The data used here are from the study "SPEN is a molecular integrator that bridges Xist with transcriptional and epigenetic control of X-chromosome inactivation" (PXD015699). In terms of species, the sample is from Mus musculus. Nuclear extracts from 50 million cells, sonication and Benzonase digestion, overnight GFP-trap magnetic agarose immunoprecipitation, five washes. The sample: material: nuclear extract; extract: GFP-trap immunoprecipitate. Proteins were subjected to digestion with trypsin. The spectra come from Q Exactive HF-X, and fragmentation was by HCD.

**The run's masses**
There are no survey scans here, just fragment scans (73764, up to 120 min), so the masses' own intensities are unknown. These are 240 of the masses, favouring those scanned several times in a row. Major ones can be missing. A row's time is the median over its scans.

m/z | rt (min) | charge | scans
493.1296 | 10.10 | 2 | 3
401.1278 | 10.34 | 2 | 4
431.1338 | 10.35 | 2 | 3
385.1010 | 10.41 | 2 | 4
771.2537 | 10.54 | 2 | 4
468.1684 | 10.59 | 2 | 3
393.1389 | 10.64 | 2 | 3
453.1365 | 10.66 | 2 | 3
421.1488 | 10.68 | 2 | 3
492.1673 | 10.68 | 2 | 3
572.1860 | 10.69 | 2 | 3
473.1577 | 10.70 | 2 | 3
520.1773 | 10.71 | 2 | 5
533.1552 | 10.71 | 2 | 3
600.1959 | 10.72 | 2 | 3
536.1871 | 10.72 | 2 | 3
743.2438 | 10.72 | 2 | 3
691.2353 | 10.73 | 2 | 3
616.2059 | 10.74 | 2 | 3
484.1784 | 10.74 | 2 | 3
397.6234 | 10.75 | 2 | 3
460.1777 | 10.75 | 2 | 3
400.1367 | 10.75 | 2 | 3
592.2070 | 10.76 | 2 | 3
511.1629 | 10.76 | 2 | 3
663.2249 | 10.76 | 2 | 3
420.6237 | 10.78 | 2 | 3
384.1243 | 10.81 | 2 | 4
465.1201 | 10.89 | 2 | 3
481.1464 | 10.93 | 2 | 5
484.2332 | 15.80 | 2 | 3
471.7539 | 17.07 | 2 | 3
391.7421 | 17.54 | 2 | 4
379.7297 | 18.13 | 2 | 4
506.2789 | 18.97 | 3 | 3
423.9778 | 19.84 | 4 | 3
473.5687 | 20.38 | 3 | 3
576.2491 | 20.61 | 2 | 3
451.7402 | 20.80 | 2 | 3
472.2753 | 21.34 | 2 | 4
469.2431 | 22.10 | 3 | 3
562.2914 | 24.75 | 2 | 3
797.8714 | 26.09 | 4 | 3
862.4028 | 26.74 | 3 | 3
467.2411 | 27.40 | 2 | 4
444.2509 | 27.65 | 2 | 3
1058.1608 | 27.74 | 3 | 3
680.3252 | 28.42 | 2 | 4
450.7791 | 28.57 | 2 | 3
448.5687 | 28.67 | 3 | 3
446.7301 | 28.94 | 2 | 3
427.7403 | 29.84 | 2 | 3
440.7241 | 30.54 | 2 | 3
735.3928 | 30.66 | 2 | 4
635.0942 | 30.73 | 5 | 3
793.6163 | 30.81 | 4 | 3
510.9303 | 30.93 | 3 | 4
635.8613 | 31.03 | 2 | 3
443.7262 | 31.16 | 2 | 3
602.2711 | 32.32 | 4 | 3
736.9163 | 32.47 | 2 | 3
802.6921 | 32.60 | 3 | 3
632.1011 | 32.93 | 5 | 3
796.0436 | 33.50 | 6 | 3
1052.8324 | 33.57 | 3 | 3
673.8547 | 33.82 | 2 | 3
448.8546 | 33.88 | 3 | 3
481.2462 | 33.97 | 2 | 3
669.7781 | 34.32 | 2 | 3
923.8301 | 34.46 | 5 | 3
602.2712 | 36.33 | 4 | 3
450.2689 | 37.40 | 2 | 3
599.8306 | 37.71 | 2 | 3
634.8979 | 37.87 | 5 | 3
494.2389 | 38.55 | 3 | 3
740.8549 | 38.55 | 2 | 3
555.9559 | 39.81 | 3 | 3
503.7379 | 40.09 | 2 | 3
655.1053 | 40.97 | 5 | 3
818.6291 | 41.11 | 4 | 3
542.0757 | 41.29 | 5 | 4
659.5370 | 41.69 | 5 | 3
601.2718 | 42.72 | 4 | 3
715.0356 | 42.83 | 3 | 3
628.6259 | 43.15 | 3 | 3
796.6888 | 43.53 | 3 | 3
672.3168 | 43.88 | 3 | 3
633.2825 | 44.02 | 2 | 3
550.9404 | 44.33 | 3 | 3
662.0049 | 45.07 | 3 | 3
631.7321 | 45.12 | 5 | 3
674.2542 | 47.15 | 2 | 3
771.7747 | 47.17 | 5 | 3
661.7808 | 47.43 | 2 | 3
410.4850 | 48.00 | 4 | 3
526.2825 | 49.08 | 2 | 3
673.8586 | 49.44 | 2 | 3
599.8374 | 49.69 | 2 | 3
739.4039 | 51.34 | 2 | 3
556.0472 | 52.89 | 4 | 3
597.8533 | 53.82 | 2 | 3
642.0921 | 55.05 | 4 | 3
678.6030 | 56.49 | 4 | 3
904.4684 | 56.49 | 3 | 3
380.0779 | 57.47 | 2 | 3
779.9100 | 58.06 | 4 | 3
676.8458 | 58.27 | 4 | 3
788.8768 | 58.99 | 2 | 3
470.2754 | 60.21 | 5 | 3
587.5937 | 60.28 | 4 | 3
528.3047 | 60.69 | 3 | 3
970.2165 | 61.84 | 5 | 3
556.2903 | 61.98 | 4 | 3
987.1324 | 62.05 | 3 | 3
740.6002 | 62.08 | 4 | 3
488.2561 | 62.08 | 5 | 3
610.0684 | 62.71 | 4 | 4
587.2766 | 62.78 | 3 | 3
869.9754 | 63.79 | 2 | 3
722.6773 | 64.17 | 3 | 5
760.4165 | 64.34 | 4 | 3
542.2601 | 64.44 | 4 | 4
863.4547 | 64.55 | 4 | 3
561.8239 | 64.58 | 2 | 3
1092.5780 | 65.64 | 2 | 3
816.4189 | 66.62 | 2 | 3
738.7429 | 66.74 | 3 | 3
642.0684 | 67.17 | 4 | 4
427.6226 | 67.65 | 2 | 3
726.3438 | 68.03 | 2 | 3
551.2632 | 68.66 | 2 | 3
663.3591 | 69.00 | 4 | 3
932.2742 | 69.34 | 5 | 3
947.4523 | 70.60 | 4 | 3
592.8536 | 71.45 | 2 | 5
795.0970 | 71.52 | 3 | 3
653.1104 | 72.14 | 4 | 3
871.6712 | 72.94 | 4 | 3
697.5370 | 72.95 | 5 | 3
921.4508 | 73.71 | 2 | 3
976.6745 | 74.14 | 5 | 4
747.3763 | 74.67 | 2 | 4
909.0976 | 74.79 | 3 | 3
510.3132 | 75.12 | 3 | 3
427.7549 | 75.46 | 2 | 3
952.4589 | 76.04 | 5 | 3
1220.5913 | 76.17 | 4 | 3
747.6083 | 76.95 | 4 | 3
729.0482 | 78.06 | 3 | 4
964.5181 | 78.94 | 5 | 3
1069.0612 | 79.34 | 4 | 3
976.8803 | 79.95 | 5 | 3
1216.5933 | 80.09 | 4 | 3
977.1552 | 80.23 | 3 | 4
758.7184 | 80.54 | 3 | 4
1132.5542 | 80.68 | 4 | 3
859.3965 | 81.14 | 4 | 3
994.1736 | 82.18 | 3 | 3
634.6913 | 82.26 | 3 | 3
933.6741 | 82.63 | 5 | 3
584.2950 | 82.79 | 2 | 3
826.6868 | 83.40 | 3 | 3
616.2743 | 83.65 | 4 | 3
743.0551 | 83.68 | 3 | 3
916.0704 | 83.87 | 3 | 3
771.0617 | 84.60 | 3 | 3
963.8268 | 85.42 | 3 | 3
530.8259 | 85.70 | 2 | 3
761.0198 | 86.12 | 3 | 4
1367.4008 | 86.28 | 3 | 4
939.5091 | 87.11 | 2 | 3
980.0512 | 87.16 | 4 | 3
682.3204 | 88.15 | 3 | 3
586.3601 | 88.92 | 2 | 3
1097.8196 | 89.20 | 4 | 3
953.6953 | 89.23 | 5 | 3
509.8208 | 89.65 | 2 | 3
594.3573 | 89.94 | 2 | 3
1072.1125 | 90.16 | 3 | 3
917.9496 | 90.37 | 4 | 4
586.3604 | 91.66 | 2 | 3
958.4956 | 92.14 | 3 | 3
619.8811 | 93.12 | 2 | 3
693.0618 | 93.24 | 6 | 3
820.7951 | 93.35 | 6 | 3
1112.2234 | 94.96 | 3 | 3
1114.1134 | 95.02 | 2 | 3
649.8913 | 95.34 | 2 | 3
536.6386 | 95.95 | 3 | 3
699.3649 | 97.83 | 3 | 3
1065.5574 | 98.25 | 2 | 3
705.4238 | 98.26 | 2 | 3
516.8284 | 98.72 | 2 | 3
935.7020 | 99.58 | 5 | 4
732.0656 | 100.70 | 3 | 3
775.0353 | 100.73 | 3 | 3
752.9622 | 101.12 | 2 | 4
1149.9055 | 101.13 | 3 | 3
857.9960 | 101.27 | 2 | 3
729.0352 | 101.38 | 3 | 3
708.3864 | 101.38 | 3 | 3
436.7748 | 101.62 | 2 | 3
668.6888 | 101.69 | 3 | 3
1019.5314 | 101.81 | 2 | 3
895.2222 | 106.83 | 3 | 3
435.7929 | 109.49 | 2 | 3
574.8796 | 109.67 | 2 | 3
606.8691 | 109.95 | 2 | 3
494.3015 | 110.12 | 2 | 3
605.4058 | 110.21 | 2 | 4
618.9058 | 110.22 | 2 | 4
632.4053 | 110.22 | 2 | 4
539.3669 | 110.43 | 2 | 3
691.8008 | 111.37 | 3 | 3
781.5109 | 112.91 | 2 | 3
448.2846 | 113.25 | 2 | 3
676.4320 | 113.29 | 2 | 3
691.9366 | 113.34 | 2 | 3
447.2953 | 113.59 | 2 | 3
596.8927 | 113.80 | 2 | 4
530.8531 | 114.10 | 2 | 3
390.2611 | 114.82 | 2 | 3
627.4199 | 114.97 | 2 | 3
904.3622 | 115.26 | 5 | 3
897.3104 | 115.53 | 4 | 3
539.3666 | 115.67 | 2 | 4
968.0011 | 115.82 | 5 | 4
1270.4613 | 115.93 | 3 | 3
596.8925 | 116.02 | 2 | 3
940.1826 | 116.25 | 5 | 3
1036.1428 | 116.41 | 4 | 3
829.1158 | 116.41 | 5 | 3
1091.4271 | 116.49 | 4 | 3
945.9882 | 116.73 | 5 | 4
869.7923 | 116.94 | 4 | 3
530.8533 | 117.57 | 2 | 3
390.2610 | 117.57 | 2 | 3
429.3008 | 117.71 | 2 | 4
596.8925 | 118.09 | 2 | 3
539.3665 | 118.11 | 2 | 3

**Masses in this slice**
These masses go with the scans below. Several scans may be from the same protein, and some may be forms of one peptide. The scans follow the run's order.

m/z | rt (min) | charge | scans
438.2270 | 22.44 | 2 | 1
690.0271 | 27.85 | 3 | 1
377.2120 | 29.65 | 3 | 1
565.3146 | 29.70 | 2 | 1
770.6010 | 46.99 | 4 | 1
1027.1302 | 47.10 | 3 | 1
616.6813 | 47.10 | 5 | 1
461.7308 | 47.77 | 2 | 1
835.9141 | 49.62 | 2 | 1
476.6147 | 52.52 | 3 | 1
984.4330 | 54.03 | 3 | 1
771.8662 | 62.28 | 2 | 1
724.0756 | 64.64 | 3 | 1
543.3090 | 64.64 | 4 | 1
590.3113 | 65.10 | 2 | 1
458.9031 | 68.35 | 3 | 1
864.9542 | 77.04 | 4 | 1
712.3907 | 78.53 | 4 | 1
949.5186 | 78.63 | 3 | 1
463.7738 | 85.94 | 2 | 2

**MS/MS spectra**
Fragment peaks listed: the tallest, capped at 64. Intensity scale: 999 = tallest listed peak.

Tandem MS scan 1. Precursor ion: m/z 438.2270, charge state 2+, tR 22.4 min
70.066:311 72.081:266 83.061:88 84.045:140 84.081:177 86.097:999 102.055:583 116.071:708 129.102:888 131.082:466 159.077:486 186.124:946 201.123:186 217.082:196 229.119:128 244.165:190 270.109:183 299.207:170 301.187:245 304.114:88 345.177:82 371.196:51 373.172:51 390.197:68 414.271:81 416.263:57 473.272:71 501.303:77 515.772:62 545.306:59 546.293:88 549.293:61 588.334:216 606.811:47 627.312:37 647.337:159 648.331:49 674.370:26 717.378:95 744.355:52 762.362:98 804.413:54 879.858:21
Interpreted peaks:
116.07 y1
244.17 y2
301.19 y3
414.27 y4
501.30 y5
588.33 y6
717.38 y7
804.41 y8
159.08 b2
270.11 b3-H2O
131.08 a2
186.12 internal-GK
201.12 internal-SL
217.08 internal-SE
299.21 internal-LGK
304.11 internal-SES
345.18 internal-SSLG
70.07 immonium P
84.05 immonium E-H2O
84.08 immonium K-NH3
86.10 immonium L/I
102.06 immonium E
Assignment: ASESSLGKP - confident
From: Lysine-specific demethylase 3A (Kdm3a, Q6PCM1)

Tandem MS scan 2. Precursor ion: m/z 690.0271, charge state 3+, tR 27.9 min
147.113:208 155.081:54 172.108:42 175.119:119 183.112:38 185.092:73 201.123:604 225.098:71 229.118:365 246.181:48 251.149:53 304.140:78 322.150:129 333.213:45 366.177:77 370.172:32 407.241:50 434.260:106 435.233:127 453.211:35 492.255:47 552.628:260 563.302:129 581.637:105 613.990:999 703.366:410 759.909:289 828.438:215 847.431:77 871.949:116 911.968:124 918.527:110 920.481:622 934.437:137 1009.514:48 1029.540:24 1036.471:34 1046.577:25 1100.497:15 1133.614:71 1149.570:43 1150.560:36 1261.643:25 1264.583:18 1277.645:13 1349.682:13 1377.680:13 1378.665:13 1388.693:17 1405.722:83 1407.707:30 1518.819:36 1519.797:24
Interpreted peaks:
147.11 y1
246.18 y2
333.21 y3
434.26 y4
563.30 y5
918.53 y8
1046.58 y9
1133.61 y10
1405.72 y13
703.37 y13(2+)
1518.82 y14
759.91 y14(2+)
828.44 y15(2+)
871.95 y16(2+)
581.64 y16(3+)
920.48 y17(2+)
613.99 y17(3+)
229.12 b2
1150.56 b11
1264.58 b12
1377.68 b13
1388.69 y13-NH3
201.12 a2
1349.68 a13
185.09 internal-PS
225.10 internal-SH
251.15 internal-HL
304.14 internal-PSH-H2O
322.15 internal-PSH
435.23 internal-PSHL
492.26 internal-PSHLG
Assignment: VEPSHLGSQSQNLKETSVK - confident
From: Lysine-specific demethylase 3A (Kdm3a, Q6PCM1)

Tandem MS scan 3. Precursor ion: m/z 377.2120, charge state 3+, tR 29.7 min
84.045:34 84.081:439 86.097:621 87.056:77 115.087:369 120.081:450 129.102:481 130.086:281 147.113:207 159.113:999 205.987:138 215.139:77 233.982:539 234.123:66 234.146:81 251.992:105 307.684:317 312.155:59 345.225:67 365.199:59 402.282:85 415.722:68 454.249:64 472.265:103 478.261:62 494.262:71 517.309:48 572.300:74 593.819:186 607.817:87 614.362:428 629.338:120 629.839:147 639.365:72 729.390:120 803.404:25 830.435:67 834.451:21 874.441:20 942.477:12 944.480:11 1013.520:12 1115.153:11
Interpreted peaks:
402.28 y3
517.31 y4
614.36 y5
307.68 y5(2+)
729.39 y6
365.20 y6(2+)
830.44 y7
415.72 y7(2+)
472.27 y8(2+)
478.26 b9(2+)
159.11 a2
215.14 internal-LT
84.08 immonium K-NH3
86.10 immonium L/I
Assignment: SVLTDPDKVR - confident
From: Lysine-specific demethylase 3A (Kdm3a, Q6PCM1)

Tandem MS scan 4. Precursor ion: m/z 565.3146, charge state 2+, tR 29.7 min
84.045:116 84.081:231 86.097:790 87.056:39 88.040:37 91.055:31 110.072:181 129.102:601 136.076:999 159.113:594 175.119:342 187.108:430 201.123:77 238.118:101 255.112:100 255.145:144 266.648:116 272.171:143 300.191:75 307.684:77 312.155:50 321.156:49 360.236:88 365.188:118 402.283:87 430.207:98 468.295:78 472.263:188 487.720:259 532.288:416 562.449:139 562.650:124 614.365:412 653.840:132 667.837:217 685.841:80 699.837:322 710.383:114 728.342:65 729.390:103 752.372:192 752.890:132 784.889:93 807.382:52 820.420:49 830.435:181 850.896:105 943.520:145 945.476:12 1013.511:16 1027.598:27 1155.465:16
The same neutral mass as scan 3, at another charge and at about the same time. The peaks in common include scan 3's y3, y5, y5(2+), y6, y7 and y8(2+).
Interpreted peaks:
175.12 y1
402.28 y3
614.37 y5
307.68 y5(2+)
729.39 y6
830.44 y7
943.52 y8
472.26 y8(2+)
187.11 b2
300.19 b3
728.34 b7
159.11 a2
84.08 immonium K-NH3
86.10 immonium L/I
88.04 immonium D
Assignment: SVLTDPDKVR - confident
From: Lysine-specific demethylase 3A (Kdm3a, Q6PCM1)

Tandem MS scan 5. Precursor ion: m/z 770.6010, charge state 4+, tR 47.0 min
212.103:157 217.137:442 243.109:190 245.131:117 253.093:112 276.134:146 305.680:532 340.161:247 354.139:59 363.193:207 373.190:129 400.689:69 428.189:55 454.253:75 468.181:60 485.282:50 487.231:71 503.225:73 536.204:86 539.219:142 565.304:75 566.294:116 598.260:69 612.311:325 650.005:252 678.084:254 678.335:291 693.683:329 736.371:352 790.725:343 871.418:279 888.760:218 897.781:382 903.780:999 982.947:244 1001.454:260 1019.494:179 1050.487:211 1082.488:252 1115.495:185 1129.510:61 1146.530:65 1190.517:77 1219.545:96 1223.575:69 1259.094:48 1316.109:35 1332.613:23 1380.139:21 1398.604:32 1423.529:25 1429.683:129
Interpreted peaks:
566.29 y4
1082.49 y8
1219.55 y9
1429.68 y11
982.95 y16(2+)
1001.45 b9
1115.50 b10
1398.60 b13
598.26 b11-NH3(2+)
Assignment: KVSEEQGQDNPADHDPIHDQSWYLDR - fairly confident
From: Lysine-specific demethylase 3A (Kdm3a, Q6PCM1)

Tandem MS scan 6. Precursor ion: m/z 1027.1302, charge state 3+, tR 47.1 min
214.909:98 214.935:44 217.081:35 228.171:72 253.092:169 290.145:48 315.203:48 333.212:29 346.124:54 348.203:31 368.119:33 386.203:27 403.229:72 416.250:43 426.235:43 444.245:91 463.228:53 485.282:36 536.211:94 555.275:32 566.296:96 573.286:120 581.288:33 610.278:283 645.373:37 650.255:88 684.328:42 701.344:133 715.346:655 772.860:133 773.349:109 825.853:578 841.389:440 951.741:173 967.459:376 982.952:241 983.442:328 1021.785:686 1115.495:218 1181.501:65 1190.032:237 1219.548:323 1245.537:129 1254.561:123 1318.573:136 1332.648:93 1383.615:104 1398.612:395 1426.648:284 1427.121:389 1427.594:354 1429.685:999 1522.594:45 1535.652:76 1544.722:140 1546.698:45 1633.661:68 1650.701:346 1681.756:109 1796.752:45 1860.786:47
The same neutral mass as scan 5, at another charge and at about the same time. The peaks in common include that scan's b10, b13, y4, y9, y11 and y16(2+).
Interpreted peaks:
290.15 y2
403.23 y3
566.30 y4
967.46 y7
1219.55 y9
610.28 y9(2+)
1429.69 y11
715.35 y11(2+)
1544.72 y12
772.86 y12(2+)
1681.76 y13
841.39 y13(2+)
982.95 y16(2+)
1190.03 y20(2+)
1318.57 y22(2+)
228.17 b2
315.20 b3
444.25 b4
573.29 b5
701.34 b6
1115.50 b10
1398.61 b13
1650.70 b15
825.85 b15(2+)
386.20 y3-NH3
1181.50 y20-NH3(2+)
1245.54 y21-NH3(2+)
426.24 b4-H2O
555.28 b5-H2O
983.44 b9-H2O
1633.66 b15-NH3
416.25 a4
217.08 internal-SE
253.09 internal-DH
346.12 internal-SEE
348.20 internal-PIH
368.12 internal-DHD
463.23 internal-HDPI
536.21 internal-PADHD
Assignment: KVSEEQGQDNPADHDPIHDQSWYLDR - confident
From: Lysine-specific demethylase 3A (Kdm3a, Q6PCM1)

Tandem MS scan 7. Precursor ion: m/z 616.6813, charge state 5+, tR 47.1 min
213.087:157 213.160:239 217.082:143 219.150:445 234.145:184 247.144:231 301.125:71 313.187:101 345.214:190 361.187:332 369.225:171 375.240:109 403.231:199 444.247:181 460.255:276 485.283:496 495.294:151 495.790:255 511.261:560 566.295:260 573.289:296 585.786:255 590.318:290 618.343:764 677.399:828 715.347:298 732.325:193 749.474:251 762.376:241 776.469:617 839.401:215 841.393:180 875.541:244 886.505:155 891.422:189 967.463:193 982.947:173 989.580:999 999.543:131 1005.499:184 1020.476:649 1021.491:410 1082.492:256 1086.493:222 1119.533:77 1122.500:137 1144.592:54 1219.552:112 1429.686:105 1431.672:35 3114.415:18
Same neutral mass as scan 6, in a different charge state and at about the same time. Recurring here: that scan's y3, y4, y7, y9, y11, y11(2+), y13(2+) and y16(2+).
Interpreted peaks:
403.23 y3
566.30 y4
839.40 y6
967.46 y7
1082.49 y8
1219.55 y9
1429.69 y11
715.35 y11(2+)
841.39 y13(2+)
982.95 y16(2+)
444.25 b4
573.29 b5
Assignment: KVSEEQGQDNPADHDPIHDQSWYLDR - fairly confident
From: Lysine-specific demethylase 3A (Kdm3a, Q6PCM1)

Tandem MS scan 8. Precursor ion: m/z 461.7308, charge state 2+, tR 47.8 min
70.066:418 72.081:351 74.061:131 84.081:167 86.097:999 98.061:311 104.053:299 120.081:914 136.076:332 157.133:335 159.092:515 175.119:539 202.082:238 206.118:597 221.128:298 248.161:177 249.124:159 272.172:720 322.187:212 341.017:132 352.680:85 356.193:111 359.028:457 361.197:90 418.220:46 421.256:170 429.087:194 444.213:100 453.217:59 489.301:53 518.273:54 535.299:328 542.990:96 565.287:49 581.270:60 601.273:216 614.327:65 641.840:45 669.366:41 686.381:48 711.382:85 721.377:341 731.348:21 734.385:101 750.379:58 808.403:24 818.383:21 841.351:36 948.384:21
Interpreted peaks:
175.12 y1
322.19 y2
421.26 y3
535.30 y4
721.38 y5
361.20 y5(2+)
202.08 b2
601.27 b5
518.27 y4-NH3
352.68 y5-NH3(2+)
453.22 p-NH3(2+)
72.08 immonium V
120.08 immonium F
159.09 immonium W
Assignment: SNWNVFR - confident
From: Lysine-specific demethylase 3A (Kdm3a, Q6PCM1)

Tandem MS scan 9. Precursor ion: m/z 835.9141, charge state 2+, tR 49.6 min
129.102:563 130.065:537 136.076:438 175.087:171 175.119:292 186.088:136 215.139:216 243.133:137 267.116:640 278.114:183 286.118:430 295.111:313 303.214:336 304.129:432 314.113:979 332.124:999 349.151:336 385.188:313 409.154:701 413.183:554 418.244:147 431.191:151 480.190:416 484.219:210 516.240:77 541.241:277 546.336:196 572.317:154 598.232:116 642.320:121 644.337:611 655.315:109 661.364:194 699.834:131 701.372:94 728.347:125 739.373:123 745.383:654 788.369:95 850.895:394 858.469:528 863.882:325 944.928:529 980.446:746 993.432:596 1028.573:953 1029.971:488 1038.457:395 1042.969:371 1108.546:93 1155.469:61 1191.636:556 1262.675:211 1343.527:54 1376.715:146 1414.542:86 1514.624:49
Interpreted peaks:
303.21 y2
418.24 y3
644.34 y5
745.38 y6
858.47 y7
1028.57 y9
1191.64 y10
1262.68 y11
1376.72 y12
295.11 b2
409.15 b3
480.19 b4
129.10 y1-H2O
267.12 a2
349.15 internal-YNA
136.08 immonium Y
Assignment: MYNAYGLITPEDRK - confident
From: Lysine-specific demethylase 3A (Kdm3a, Q6PCM1)

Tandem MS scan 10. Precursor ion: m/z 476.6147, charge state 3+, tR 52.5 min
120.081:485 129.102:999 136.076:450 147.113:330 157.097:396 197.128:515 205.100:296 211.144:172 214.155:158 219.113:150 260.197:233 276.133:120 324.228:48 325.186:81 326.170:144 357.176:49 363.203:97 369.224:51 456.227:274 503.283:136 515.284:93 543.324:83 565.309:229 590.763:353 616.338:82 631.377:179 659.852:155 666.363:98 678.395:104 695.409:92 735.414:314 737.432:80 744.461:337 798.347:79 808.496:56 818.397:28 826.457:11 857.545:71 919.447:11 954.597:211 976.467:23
Interpreted peaks:
147.11 y1
260.20 y2
503.28 y4
631.38 y5
744.46 y6
857.55 y7
954.60 y8
543.32 y9(2+)
129.10 y1-H2O
325.19 b3-H2O
326.17 b3-NH3
456.23 b4-H2O
666.36 b6-H2O
214.16 a2
324.23 internal-PIL
357.18 internal-NEI
695.41 internal-PILKNE
Assignment: QLTMPILKNEIK - confident
From: Lysine-specific demethylase 3A (Kdm3a, Q6PCM1)

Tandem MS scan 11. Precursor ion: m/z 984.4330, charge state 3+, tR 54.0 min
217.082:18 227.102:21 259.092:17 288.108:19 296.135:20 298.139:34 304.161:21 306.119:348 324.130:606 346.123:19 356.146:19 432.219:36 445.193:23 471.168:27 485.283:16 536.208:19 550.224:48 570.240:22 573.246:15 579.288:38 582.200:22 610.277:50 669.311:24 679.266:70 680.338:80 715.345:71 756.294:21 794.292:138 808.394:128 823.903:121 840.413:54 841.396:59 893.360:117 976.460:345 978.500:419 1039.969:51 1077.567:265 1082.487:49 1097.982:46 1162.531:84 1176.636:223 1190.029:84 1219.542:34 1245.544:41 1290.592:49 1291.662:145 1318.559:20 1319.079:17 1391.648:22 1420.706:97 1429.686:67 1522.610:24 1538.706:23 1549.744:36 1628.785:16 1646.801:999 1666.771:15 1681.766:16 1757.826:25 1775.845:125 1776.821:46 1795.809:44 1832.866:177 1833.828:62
Against scan 6, the neutral mass is about 128.09 Da lighter. The peaks in common include scan 6's y9, y9(2+), y11, y11(2+), y13, y13(2+), y20(2+) and y22(2+). Shifted by that mass: scan 6's b5 to 445.19 (b4 here), b6 to 573.25 (b5 here), b15 to 1522.61 (b14 here).
Interpreted peaks:
1082.49 y8
1219.54 y9
610.28 y9(2+)
1429.69 y11
715.35 y11(2+)
1681.77 y13
841.40 y13(2+)
1039.97 y17(2+)
1190.03 y20(2+)
1318.56 y22(2+)
445.19 b4
573.25 b5
1522.61 b14
1245.54 y21-NH3(2+)
298.14 b3-H2O
Assignment: VSEEQGQDNPADHDPIHDQSWYLDR - fairly confident
From: Lysine-specific demethylase 3A (Kdm3a, Q6PCM1)

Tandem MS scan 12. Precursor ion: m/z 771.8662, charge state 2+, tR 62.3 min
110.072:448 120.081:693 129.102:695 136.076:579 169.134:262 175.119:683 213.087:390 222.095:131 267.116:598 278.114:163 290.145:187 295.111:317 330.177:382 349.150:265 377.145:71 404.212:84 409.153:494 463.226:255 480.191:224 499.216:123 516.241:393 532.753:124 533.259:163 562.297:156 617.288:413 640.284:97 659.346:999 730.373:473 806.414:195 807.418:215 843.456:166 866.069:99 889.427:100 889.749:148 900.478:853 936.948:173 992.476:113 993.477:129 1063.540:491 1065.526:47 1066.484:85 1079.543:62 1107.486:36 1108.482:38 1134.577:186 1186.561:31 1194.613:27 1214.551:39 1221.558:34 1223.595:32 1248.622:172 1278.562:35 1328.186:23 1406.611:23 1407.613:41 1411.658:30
Against scan 9, this peptide measures about 128.10 Da lighter. Recurring here: that scan's b2, b3 and b4. Moved by the same mass: that scan's y2 to 175.12 (y1 here), y3 to 290.15 (y2 here), y5 to 516.24 (y4 here), y6 to 617.29 (y5 here), y7 to 730.37 (y6 here).
Interpreted peaks:
175.12 y1
290.15 y2
516.24 y4
617.29 y5
730.37 y6
843.46 y7
900.48 y8
1063.54 y9
1134.58 y10
1248.62 y11
295.11 b2
409.15 b3
480.19 b4
499.22 y4-NH3
267.12 a2
278.11 internal-YN
349.15 internal-YNA
136.08 immonium Y
Assignment: MYNAYGLITPEDR - confident
From: Lysine-specific demethylase 3A (Kdm3a, Q6PCM1)

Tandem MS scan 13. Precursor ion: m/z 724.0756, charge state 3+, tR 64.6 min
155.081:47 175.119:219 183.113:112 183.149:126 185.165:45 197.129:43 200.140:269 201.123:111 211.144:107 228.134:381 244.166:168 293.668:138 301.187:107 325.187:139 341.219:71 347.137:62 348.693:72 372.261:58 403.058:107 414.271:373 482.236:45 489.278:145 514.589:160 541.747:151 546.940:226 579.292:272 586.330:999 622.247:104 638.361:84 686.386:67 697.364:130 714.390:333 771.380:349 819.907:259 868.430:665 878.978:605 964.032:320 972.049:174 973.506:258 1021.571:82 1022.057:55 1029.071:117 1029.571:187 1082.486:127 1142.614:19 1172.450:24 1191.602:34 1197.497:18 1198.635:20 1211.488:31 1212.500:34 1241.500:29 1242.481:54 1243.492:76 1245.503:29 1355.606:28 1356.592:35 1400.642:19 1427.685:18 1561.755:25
Interpreted peaks:
244.17 y2
301.19 y3
414.27 y4
972.05 y17(2+)
1029.07 y18(2+)
686.39 y18(3+)
228.13 b2
341.22 b3
878.98 b15(2+)
964.03 b17(2+)
638.36 b6-NH3
200.14 a2
325.19 internal-LPN
1029.57 y18(2+) 13C
Assignment: LNLASRLPNYFVRPDLGPK - fairly confident
From: Lysine-specific demethylase 3A (Kdm3a, Q6PCM1)

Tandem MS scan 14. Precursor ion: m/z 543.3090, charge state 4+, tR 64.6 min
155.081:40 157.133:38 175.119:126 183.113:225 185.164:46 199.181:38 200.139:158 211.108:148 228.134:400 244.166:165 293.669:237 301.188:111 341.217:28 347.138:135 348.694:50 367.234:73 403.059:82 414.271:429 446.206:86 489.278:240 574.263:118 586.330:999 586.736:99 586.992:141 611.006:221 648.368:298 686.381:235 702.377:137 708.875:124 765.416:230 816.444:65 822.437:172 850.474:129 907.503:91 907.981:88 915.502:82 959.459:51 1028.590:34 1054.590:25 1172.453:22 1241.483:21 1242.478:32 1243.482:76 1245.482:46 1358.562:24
The same neutral mass as scan 13, in a different charge state and at about the same time. Recurring here: scan 13's b2, b3, y2, y3, y4 and y18(3+).
Interpreted peaks:
244.17 y2
301.19 y3
414.27 y4
1028.59 y9
586.99 y15(3+)
915.50 y16(2+)
648.37 y17(3+)
686.38 y18(3+)
228.13 b2
341.22 b3
211.11 b2-NH3
200.14 a2
155.08 internal-GP
Assignment: LNLASRLPNYFVRPDLGPK - fairly confident
From: Lysine-specific demethylase 3A (Kdm3a, Q6PCM1)

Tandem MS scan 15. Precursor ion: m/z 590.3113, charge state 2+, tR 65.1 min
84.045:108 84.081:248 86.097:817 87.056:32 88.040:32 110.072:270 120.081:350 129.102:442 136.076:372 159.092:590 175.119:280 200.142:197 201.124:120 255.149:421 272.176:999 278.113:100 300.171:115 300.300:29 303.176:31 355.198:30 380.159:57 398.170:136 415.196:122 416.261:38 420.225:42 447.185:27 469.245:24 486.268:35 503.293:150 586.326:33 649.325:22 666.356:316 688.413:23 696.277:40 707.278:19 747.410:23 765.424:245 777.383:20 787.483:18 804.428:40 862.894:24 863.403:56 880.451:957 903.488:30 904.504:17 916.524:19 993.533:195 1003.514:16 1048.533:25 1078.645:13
Interpreted peaks:
175.12 y1
303.18 y2
416.26 y3
503.29 y4
666.36 y5
765.42 y6
880.45 y7
993.53 y8
300.17 b2
415.20 b3
486.27 y4-NH3
649.33 y5-NH3
747.41 y6-H2O
272.18 a2
201.12 internal-SL
84.05 immonium Q-NH3
86.10 immonium L/I
88.04 immonium D
136.08 immonium Y
159.09 immonium W
Assignment: WIDVYSLQR - confident
From: Lysine-specific demethylase 3A (Kdm3a, Q6PCM1)

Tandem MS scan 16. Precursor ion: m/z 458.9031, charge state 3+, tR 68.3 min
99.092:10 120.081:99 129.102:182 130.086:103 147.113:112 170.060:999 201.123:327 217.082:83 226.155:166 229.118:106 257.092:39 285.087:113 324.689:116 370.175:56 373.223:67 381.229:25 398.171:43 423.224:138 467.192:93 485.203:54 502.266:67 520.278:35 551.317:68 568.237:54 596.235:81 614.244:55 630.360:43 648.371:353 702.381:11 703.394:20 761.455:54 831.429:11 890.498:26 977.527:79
Interpreted peaks:
147.11 y1
648.37 y5
324.69 y5(2+)
761.46 y6
381.23 y6(2+)
614.24 b6
129.10 y1-H2O
130.09 y1-NH3
630.36 y5-H2O
596.24 b6-H2O
502.27 internal-FPEK
120.08 immonium F
Assignment: EASPDNLFPEKK - leaning; else EASPDNLPFEKK - doubtful
Two adjacent residues could be the other way round.
From: Coiled-coil domain-containing protein 7A (Ccdc7a, Q9D541), if the peptide is right

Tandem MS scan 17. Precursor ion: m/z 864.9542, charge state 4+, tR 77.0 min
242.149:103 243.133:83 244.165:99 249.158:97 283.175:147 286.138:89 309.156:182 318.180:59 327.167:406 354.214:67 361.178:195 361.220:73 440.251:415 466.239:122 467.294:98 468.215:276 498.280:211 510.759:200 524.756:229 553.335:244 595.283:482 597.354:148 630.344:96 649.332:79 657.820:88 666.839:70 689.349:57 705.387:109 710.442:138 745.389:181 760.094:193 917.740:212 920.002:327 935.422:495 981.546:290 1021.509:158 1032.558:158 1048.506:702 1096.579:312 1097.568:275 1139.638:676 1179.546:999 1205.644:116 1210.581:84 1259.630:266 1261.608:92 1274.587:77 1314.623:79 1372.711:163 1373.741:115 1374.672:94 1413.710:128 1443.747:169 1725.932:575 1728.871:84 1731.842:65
Interpreted peaks:
361.22 y3
498.28 y4
597.35 y5
710.44 y6
981.55 y9
1096.58 y10
1259.63 y11
1372.71 y12
1443.75 y13
1725.93 y16
920.00 y17(2+)
1139.64 y21(2+)
760.09 y21(3+)
466.24 b4
595.28 b5
935.42 b8
468.22 b8(2+)
1048.51 b9
524.76 b9(2+)
1179.55 b10
1731.84 b15
242.15 internal-QI
283.18 internal-PGK
286.14 internal-GDI
309.16 internal-PTQ-H2O
327.17 internal-PTQ
354.21 internal-PGKA
440.25 internal-PTQI
467.29 internal-PGKAL
553.34 internal-PTQII
Assignment: SQIHEPENLMPTQIIPGKALYDVGDIVHSVR - confident
From: Lysine-specific demethylase 3A (Kdm3a, Q6PCM1)

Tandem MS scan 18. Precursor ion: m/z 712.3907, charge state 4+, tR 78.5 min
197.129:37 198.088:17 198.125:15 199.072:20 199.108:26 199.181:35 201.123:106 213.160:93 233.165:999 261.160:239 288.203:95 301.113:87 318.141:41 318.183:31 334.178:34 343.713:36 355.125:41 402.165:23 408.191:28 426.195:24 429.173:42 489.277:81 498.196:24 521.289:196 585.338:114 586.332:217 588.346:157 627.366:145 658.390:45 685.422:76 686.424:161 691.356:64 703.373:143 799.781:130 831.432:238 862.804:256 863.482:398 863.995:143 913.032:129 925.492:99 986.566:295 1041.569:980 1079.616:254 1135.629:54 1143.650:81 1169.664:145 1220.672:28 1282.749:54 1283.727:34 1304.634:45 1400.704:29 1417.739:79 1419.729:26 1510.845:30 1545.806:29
Interpreted peaks:
288.20 y2
489.28 y4
588.35 y5
703.37 y6
831.43 y7
1041.57 y9
521.29 y9(2+)
1169.66 y10
585.34 y10(2+)
1282.75 y11
913.03 y16(2+)
986.57 y17(2+)
1079.62 y19(2+)
1143.65 y20(2+)
862.80 y23(3+)
261.16 b2
318.18 b3
233.17 a2
201.12 internal-SL
301.11 internal-GDQ
334.18 internal-SVF
429.17 internal-GDQQ
Assignment: FLGDQQSVFVSKDLLKPIQDVNSLR - confident
From: Lysine-specific demethylase 3A (Kdm3a, Q6PCM1)

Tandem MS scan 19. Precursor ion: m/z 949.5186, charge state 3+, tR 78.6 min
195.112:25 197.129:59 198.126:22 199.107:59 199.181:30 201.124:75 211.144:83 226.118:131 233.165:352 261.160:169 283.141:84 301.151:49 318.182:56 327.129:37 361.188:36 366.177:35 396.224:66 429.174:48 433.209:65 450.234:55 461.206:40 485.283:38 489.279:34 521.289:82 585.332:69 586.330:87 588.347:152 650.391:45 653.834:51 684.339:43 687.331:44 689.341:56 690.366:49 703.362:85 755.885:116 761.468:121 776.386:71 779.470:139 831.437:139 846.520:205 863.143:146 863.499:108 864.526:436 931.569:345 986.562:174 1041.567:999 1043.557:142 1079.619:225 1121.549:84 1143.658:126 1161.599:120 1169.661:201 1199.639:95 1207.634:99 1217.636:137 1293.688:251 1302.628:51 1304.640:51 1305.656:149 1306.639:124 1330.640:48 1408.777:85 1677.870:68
The same neutral mass as scan 18, in a different charge state and at about the same time. The peaks in common include scan 18's y7, y9, y9(2+), y10, y10(2+), y17(2+), y19(2+) and y20(2+).
Interpreted peaks:
489.28 y4
588.35 y5
703.36 y6
831.44 y7
1041.57 y9
521.29 y9(2+)
1169.66 y10
585.33 y10(2+)
863.50 y15(2+)
986.56 y17(2+)
1079.62 y19(2+)
1143.66 y20(2+)
1293.69 y23(2+)
261.16 b2
318.18 b3
433.21 b4
1121.55 b10
1677.87 b15
233.17 a2
201.12 internal-SL
211.14 internal-PI
283.14 internal-VNS-H2O
301.15 internal-VNS
429.17 internal-GDQQ
Assignment: FLGDQQSVFVSKDLLKPIQDVNSLR - confident
From: Lysine-specific demethylase 3A (Kdm3a, Q6PCM1)

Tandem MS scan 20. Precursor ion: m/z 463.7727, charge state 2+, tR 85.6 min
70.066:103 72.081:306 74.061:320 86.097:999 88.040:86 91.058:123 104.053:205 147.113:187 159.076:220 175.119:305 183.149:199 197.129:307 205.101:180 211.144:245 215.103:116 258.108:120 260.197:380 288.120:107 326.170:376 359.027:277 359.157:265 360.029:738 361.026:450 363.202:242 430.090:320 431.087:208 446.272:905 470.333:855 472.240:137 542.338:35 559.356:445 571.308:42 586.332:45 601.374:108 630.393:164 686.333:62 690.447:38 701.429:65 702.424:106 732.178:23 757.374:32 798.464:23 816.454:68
Interpreted peaks:
147.11 y1
260.20 y2
470.33 y4
601.37 y5
702.42 y6
326.17 b3
197.13 a2
70.07 immonium P
74.06 immonium T
86.10 immonium L/I
104.05 immonium M
Assignment: (-17.03)-QLTMPILK - confident
From: Lysine-specific demethylase 3A (Kdm3a, Q6PCM1)
Another precursor seems to contribute: TGEAIVDAALSALR, charge 3, m/z 462.92; its peaks: b2 159.08, y1 175.12, b3 288.12, b4 359.16, y4 446.27, b5 472.24, y5 559.36, b6 571.31, y6 630.39, b7 686.33, y7 701.43, b8 757.37, y8 816.45

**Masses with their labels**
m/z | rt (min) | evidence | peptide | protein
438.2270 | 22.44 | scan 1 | ASESSLGKP | Kdm3a
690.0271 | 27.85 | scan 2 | VEPSHLGSQSQNLKETSVK | Kdm3a
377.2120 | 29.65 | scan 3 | SVLTDPDKVR | Kdm3a
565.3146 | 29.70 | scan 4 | SVLTDPDKVR | Kdm3a
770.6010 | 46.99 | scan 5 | KVSEEQGQDNPADHDPIHDQSWYLDR | Kdm3a
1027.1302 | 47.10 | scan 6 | KVSEEQGQDNPADHDPIHDQSWYLDR | Kdm3a
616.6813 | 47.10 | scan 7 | KVSEEQGQDNPADHDPIHDQSWYLDR | Kdm3a
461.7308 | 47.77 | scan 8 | SNWNVFR | Kdm3a
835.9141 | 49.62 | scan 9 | MYNAYGLITPEDRK | Kdm3a
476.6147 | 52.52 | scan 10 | QLTMPILKNEIK | Kdm3a
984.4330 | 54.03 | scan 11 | VSEEQGQDNPADHDPIHDQSWYLDR | Kdm3a
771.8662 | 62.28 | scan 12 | MYNAYGLITPEDR | Kdm3a
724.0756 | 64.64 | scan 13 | LNLASRLPNYFVRPDLGPK | Kdm3a
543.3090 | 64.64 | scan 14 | LNLASRLPNYFVRPDLGPK | Kdm3a
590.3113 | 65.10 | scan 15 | WIDVYSLQR | Kdm3a
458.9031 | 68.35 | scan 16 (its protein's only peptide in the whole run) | EASPDNLFPEKK (uncertain) | Ccdc7a, if the peptide is right (rests on one peptide)
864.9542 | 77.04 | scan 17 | SQIHEPENLMPTQIIPGKALYDVGDIVHSVR | Kdm3a
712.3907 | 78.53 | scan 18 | FLGDQQSVFVSKDLLKPIQDVNSLR | Kdm3a
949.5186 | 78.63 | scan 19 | FLGDQQSVFVSKDLLKPIQDVNSLR | Kdm3a
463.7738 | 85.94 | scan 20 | (-17.03)-QLTMPILK | Kdm3a

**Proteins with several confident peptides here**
- Scans 1, 2, 3, 4, 5, 6, 7, 8, 9, 10, 11, 12, 13, 14, 15, 17, 18, 19 and 20: 14 peptides of Lysine-specific demethylase 3A (Kdm3a, Q6PCM1). These scans cover residues 77-85, 133-157, 472-490, 512-521, 712-742, 840-851, 961-967, 1083-1115, 1193-1218 and 1315-1323 of its 1323 residues.